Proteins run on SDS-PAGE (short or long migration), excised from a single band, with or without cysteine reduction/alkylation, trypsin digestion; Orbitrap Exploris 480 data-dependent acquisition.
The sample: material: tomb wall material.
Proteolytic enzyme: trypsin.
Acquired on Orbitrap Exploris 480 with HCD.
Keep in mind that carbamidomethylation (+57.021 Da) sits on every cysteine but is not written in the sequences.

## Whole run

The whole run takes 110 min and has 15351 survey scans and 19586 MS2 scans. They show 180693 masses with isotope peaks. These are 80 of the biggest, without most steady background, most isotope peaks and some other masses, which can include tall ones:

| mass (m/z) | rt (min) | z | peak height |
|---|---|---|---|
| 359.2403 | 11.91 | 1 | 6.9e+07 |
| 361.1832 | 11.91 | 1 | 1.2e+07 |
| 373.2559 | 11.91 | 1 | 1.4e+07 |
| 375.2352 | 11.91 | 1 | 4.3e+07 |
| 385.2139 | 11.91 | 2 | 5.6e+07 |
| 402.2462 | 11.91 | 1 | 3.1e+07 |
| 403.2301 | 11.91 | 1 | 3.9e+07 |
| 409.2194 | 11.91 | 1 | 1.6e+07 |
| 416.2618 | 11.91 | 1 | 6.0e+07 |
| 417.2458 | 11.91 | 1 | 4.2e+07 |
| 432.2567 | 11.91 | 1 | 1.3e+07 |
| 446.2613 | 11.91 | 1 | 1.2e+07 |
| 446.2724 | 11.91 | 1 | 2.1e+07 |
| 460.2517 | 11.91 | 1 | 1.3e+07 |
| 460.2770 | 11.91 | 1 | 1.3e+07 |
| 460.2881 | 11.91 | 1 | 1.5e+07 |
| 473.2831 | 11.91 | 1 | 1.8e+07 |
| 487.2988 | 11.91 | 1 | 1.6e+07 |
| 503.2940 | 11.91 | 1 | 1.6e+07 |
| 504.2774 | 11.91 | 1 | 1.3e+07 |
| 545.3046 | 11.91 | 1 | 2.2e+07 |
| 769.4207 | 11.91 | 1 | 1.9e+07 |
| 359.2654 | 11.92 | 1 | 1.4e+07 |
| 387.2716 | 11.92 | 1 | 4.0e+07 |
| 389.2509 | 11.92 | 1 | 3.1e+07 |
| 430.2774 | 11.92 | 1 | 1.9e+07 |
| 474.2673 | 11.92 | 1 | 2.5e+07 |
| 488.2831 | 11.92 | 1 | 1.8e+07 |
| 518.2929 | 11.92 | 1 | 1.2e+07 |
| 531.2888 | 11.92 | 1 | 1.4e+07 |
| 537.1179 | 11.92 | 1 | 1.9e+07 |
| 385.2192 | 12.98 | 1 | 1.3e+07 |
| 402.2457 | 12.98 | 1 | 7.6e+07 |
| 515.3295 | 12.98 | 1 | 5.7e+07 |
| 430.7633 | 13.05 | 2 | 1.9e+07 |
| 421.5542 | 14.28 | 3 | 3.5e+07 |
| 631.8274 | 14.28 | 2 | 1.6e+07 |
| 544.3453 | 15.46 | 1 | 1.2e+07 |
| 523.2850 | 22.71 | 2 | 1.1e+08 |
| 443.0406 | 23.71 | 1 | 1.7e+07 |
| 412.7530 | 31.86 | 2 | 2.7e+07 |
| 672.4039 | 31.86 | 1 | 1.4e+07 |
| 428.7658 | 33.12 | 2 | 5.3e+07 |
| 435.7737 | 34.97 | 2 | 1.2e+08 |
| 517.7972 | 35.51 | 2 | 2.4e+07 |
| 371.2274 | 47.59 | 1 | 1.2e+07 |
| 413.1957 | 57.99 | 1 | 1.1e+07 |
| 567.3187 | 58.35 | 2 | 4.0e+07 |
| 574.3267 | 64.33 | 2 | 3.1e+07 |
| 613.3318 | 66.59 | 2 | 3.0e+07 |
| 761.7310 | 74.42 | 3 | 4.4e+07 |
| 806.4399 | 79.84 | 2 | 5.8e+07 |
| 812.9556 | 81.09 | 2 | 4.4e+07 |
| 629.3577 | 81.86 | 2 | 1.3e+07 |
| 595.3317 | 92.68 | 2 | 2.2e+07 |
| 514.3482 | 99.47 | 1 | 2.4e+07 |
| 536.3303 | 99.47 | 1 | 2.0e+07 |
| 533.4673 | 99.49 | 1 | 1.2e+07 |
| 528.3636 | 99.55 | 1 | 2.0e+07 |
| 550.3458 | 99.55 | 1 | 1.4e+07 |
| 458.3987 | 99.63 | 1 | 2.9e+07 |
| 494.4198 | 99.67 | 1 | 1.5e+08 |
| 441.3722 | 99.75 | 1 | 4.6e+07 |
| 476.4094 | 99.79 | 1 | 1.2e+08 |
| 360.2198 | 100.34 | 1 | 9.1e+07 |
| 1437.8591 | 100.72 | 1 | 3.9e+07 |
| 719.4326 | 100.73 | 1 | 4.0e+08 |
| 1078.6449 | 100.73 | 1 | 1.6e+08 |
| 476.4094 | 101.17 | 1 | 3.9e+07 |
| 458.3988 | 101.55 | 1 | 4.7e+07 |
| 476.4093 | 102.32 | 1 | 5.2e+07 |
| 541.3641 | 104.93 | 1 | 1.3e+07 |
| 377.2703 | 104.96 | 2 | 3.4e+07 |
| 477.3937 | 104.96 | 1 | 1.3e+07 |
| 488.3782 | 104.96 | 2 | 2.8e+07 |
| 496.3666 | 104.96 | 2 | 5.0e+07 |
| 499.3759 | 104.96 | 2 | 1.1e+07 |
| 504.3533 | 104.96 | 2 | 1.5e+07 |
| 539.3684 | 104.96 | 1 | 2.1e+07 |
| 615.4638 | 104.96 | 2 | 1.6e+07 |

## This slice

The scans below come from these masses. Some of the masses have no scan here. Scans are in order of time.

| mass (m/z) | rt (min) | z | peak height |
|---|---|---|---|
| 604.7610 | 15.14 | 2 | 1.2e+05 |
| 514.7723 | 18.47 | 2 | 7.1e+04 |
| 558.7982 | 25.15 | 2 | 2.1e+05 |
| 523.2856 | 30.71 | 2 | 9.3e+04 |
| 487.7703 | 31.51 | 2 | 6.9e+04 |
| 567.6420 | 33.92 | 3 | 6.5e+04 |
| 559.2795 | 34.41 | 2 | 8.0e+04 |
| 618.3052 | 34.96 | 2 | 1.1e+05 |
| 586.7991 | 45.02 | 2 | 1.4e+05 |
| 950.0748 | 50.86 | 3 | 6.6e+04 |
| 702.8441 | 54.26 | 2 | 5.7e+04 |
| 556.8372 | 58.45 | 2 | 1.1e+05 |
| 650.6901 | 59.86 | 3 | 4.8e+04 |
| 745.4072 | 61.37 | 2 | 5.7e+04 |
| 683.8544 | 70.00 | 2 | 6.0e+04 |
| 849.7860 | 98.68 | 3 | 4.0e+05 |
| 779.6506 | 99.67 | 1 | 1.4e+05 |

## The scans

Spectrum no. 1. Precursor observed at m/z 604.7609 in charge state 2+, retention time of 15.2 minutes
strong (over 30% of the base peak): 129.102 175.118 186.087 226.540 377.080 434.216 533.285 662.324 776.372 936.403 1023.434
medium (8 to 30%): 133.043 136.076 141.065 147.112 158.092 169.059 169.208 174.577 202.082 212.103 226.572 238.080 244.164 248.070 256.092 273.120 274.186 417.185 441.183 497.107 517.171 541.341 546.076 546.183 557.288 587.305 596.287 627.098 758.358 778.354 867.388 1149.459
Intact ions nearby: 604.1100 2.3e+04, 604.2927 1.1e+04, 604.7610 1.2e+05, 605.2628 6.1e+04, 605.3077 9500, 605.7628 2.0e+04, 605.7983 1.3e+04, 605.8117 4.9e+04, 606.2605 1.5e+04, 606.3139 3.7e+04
Possible peptides:
#1 ANSCNEVCVR [confident, 99%]
Peak annotations: Imm-C(cam) at 133.043; a2 at 158.092; b2-NH3 at 169.059; y1 at 175.118; b2 at 186.087; NS internal at 202.082; SC internal at 248.070; b3-NH3 at 256.092; b3 at 273.120; y2 at 274.186; y3-NH3 at 417.185; y3 at 434.216; y4 at 533.285; y5 at 662.324; y6-H2O at 758.358; y6 at 776.372; y7 at 936.403; y8 at 1023.434

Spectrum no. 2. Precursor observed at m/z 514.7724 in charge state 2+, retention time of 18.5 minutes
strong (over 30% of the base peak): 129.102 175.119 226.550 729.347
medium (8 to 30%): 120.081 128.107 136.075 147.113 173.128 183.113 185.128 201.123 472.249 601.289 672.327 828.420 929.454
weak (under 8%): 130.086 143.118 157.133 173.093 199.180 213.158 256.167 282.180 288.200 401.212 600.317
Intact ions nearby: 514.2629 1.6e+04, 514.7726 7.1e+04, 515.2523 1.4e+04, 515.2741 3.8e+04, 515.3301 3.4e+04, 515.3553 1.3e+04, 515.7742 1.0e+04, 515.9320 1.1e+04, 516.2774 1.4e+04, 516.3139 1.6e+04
Possible peptides:
#1 VTVGAEAPER [confident, 99%]
Peak annotations: a2 at 173.128; y1 at 175.119; b2-H2O at 183.113; b2 at 201.123; b3-H2O at 282.180; y3 at 401.212; y4 at 472.249; y5 at 601.289; y6 at 672.327; y7 at 729.347; y8 at 828.420; y9 at 929.454

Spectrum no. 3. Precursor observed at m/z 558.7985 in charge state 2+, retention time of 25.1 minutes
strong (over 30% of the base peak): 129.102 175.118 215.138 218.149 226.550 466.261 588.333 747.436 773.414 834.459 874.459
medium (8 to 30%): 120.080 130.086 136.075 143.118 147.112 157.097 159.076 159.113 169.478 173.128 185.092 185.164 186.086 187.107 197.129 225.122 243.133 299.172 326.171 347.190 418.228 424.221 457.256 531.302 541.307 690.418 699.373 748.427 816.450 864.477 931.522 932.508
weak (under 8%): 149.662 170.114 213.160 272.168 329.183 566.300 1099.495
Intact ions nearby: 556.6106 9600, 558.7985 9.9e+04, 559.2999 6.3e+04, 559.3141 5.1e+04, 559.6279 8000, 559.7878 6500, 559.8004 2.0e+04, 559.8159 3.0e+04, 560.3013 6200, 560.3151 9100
Possible peptides:
#1 ELTGQGLAEAK [confident, 99%]
Peak annotations: y1-H2O at 129.102; y1-NH3 at 130.086; y1 at 147.112; a2 at 215.138; y2 at 218.149; b2-H2O at 225.122; b2 at 243.133; QGL internal at 299.172; b3-H2O at 326.171; y3-H2O at 329.183; y3 at 347.190; y4 at 418.228; y6 at 588.333; y8 at 773.414; y9 at 874.459

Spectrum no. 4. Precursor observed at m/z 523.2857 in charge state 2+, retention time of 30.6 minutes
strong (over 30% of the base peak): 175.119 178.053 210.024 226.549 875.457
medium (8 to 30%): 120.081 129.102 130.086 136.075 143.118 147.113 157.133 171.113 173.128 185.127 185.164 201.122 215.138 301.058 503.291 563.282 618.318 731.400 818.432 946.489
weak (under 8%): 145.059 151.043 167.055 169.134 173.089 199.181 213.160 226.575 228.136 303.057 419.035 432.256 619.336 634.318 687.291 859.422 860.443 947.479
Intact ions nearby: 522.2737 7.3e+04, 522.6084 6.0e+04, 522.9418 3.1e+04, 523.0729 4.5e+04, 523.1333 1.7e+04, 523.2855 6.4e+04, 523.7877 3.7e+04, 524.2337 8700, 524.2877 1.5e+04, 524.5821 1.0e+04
Possible peptides:
#1 VAGSLDAGLSR [confident, 99%]
Peak annotations: a2 at 143.118; b2 at 171.113; y1 at 175.119; b3 at 228.136; y4 at 432.256; y5 at 503.291; y6 at 618.318; y7 at 731.400; y8 at 818.432; y9 at 875.457; y10 at 946.489

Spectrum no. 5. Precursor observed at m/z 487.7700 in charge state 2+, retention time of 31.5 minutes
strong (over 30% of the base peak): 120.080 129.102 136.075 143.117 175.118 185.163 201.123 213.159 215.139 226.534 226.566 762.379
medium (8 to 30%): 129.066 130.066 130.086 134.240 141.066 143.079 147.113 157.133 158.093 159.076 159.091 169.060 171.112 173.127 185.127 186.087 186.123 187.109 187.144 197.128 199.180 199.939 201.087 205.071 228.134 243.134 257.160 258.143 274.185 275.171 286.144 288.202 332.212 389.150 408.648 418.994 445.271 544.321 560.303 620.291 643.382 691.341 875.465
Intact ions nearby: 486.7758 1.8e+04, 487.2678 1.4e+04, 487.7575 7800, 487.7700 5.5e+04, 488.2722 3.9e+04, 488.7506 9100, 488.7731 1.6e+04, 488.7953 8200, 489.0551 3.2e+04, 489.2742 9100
Possible peptides:
#1 VLAMDAVQK [confident, 99%]
Peak annotations: y1-H2O at 129.102; y1-NH3 at 130.086; y1 at 147.113; a2 at 185.163; b2 at 213.159; y2-H2O at 257.160; y2-NH3 at 258.143; y2 at 275.171; AMDA internal at 389.150; y4 at 445.271; y5 at 560.303; y6 at 691.341; y7 at 762.379; y8 at 875.465

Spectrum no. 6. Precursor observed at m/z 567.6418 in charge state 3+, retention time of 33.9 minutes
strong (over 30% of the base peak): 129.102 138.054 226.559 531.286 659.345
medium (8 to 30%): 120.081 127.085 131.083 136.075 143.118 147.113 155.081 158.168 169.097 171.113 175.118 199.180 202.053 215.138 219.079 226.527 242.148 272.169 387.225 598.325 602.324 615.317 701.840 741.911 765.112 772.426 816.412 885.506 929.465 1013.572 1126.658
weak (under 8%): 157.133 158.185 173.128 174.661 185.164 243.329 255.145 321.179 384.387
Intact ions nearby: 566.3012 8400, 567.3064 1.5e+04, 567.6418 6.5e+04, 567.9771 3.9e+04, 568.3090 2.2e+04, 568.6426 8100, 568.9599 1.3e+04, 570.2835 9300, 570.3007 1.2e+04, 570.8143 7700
Possible peptides:
#1 AM[Oxidation]GGNKIQLLGAGTTPR [confident, 99%]
Peak annotations: b2-CH4SO at 155.081; y1 at 175.118; b2 at 219.079; LGA internal at 242.148; y2-NH3 at 255.145; y2 at 272.169; y5 at 531.286; y6 at 602.324; y7 at 659.345; y15++ at 741.911; y8 at 772.426; b8 at 816.412; y9 at 885.506; y10 at 1013.572; y11 at 1126.658

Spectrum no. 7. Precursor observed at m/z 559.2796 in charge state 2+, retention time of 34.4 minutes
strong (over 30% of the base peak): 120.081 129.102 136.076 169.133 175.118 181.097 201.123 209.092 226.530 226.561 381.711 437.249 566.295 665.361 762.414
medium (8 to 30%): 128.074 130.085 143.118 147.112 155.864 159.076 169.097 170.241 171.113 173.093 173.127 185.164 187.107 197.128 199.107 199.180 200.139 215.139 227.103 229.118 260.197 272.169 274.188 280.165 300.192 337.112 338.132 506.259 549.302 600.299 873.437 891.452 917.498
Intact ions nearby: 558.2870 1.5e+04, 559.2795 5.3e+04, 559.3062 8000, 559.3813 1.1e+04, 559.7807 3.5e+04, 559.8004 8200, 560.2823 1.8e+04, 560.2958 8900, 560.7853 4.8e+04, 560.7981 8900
Possible peptides:
#1 EPEPVEYVR [confident, 99%]
Peak annotations: Imm-Y at 136.076; PV-CO internal at 169.133; y1 at 175.118; PV internal at 197.128; a2 at 199.107; VE-CO internal at 201.123; b2-H2O at 209.092; b2 at 227.103; VE internal at 229.118; y2 at 274.188; b3-H2O at 338.132; y6++ at 381.711; y3 at 437.249; y4 at 566.295; y5 at 665.361; y6 at 762.414; y7 at 891.452

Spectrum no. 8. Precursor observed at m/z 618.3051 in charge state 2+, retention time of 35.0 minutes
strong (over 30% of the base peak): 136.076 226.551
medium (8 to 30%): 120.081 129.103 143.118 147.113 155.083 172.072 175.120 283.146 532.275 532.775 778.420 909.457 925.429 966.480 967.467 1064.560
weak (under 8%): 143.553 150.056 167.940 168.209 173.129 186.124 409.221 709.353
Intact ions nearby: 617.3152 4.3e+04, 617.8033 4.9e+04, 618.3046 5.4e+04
Possible peptides:
#1 NGPGMQQLAYR at M+1 [confident, 99%]
Peak annotations: Imm-Y at 136.076; b2 at 172.072; y1 at 175.120; y3 at 409.221; y9++ at 532.275; y9++ iso1 at 532.775; y6 at 778.420; y7 at 909.457; y8 at 966.480

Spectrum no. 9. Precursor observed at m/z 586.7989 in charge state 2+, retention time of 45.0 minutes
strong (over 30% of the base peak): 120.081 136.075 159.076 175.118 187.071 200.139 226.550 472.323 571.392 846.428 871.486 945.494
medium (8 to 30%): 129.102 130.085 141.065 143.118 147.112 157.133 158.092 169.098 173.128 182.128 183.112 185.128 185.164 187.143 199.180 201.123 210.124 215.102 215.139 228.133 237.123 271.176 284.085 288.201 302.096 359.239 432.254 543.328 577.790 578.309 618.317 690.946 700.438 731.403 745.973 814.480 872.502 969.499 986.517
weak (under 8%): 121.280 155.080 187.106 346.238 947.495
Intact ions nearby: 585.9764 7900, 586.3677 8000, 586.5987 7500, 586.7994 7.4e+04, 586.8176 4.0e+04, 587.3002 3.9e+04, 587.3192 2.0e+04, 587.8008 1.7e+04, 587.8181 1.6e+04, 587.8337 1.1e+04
Possible peptides:
#1 DADGNEVIAIR [confident, 99%]
Peak annotations: IA-CO internal at 157.133; y1-NH3 at 158.092; a2 at 159.076; y1 at 175.118; IA internal at 185.128; b2 at 187.071; y2-NH3 at 271.176; b3-H2O at 284.085; y2 at 288.201; b3 at 302.096; y3 at 359.239; y4 at 472.323; y5 at 571.392; p-H2O++ at 577.790; y6 at 700.438; y7 at 814.480; y8 at 871.486; y9-NH3 at 969.499; y9 at 986.517

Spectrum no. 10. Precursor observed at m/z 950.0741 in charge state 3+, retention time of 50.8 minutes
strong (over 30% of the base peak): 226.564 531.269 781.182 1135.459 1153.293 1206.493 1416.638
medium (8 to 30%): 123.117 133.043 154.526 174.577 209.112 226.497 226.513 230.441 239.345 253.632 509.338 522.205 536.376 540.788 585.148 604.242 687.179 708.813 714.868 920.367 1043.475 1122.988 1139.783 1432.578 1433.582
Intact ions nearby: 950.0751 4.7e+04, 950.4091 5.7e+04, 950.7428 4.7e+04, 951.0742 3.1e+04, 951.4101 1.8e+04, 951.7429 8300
Possible peptides:
#1 [Acetyl]-SCSNLCRPCGPTPLANSCNEPCVR [fairly confident, 90%]
Peak annotations: Imm-C(cam) at 133.043; y4 at 531.269; b5 at 604.242; y12++ at 708.813; b7 at 920.367; y19++ at 1122.988; y9 at 1135.459; y10 at 1206.493; y12 at 1416.638; b12 at 1432.578; b12 iso1 at 1433.582

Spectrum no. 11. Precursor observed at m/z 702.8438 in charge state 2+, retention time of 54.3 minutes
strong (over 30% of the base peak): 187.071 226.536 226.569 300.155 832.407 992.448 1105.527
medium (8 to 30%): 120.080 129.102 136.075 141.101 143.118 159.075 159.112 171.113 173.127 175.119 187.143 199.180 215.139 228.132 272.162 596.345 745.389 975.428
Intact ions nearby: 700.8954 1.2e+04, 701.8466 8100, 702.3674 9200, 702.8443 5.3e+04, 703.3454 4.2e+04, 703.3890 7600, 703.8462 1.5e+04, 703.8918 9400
Possible peptides:
#1 GEILCSNDDLIR [confident, 98%]
Peak annotations: a2 at 159.075; y1 at 175.119; b2 at 187.071; a3 at 272.162; b3 at 300.155; y6 at 745.389; y7 at 832.407; y8-NH3 at 975.428; y8 at 992.448; y9 at 1105.527

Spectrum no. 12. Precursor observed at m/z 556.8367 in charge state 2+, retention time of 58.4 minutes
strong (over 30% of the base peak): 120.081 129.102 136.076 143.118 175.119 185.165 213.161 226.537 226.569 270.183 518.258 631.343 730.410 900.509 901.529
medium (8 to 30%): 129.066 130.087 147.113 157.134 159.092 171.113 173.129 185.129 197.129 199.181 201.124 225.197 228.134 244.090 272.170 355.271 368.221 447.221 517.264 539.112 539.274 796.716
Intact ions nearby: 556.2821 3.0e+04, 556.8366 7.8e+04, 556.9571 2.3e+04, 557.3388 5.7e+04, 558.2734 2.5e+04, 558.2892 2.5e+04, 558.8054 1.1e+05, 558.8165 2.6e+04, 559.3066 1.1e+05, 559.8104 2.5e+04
Possible peptides:
#1 VLGIVLAGGEGK [confident, 99%]
Peak annotations: y1-H2O at 129.102; y1-NH3 at 130.087; y1 at 147.113; a2 at 185.165; b2 at 213.161; b3 at 270.183; y5 at 447.221; y6 at 518.258; y7 at 631.343; y8 at 730.410; y10 at 900.509

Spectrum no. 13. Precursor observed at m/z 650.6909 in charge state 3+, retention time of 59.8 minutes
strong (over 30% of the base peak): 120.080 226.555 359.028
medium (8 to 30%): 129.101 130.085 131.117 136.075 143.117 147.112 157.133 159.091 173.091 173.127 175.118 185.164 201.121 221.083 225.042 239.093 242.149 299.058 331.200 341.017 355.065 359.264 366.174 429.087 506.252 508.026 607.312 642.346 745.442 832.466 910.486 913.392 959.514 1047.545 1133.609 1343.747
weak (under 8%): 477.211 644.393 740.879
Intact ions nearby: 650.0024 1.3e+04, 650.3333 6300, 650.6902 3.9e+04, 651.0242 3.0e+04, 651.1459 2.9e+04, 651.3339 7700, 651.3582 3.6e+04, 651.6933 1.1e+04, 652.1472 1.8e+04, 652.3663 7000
Possible peptides:
#1 LQVEHPITEASTGIDLVK [confident, 99%]
Peak annotations: y1-H2O at 129.101; y1-NH3 at 130.085; y1 at 147.112; b2 at 242.149; y3 at 359.264; VEH internal at 366.174; b5 at 607.312; y6 at 644.393; y7 at 745.442; y8 at 832.466; y17-NH3++ at 910.486; b9 at 1047.545; y11 at 1133.609; y13 at 1343.747

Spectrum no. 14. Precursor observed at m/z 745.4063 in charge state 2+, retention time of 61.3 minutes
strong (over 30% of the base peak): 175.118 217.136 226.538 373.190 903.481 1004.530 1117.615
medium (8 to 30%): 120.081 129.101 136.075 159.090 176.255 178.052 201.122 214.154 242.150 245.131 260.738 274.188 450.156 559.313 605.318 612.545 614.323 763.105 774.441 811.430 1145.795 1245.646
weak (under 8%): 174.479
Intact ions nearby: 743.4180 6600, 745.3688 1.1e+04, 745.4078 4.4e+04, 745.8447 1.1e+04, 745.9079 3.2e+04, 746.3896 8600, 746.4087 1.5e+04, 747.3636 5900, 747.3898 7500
Possible peptides:
#1 MLQLTENATTIVR [confident, 99%]
Peak annotations: y1 at 175.118; LQ-CO internal at 214.154; a2 at 217.136; LQ internal at 242.150; b2 at 245.131; y2 at 274.188; b3 at 373.190; y10++ at 559.313; y7 at 774.441; y8 at 903.481; y9 at 1004.530; y10 at 1117.615

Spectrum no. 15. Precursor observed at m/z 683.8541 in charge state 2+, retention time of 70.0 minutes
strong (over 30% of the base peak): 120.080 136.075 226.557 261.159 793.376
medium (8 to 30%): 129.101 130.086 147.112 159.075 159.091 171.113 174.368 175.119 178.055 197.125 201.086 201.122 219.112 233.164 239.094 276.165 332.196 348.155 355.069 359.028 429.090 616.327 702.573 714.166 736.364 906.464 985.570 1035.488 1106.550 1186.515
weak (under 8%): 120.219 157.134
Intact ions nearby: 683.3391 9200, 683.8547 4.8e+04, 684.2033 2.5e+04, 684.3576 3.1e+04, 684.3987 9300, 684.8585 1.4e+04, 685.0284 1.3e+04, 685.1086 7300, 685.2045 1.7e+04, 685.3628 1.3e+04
Possible peptides:
#1 LFAEIGPSFETR [confident, 99%]
Peak annotations: Imm-F at 120.080; IG internal at 171.113; y1 at 175.119; AE internal at 201.086; FA internal at 219.112; a2 at 233.164; b2 at 261.159; y2 at 276.165; b3 at 332.196; FAE internal at 348.155; y6 at 736.364; y7 at 793.376; y8 at 906.464; y10 at 1106.550

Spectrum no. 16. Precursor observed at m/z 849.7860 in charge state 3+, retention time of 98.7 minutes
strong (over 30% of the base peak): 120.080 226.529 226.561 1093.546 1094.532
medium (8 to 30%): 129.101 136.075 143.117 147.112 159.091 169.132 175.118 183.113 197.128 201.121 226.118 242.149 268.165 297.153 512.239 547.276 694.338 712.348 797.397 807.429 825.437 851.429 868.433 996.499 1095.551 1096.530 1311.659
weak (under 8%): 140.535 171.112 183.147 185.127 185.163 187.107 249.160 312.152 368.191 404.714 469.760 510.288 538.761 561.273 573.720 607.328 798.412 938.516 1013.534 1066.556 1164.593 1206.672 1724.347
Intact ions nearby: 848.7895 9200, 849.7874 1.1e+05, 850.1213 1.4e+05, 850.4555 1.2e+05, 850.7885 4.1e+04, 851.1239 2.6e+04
Possible peptides:
#1 GLPVDEALSLLQFAPQAASETVYK [fairly confident, 90%]
Peak annotations: Imm-F at 120.080; y1-H2O at 129.101; Imm-Y at 136.075; a2 at 143.117; y1 at 147.112; b2 at 171.112; b3 at 268.165; APQ internal at 297.153; PVD internal at 312.152; APQA internal at 368.191; y4 at 510.288; y10-NH3++ at 538.761; y10++ at 547.276; y7 at 797.397; y8-NH3 at 851.429; y8 at 868.433; y9 at 996.499; y10 at 1093.546; y11 at 1164.593; y12 at 1311.659

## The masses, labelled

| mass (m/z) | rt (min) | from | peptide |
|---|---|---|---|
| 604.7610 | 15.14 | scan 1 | ANSCNEVCVR |
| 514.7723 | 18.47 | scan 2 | VTVGAEAPER |
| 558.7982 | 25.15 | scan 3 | ELTGQGLAEAK |
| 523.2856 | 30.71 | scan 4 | VAGSLDAGLSR |
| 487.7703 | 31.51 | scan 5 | VLAMDAVQK |
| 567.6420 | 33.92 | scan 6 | AM[Oxidation]GGNKIQLLGAGTTPR |
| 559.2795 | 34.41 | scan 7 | EPEPVEYVR |
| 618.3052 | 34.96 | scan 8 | NGPGMQQLAYR at M+1 |
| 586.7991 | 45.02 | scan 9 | DADGNEVIAIR |
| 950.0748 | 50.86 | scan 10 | [Acetyl]-SCSNLCRPCGPTPLANSCNEPCVR |
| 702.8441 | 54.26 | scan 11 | GEILCSNDDLIR |
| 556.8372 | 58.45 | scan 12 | VLGIVLAGGEGK |
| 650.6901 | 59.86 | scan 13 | LQVEHPITEASTGIDLVK |
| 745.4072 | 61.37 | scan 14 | MLQLTENATTIVR |
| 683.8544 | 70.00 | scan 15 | LFAEIGPSFETR |
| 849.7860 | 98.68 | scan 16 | GLPVDEALSLLQFAPQAASETVYK |
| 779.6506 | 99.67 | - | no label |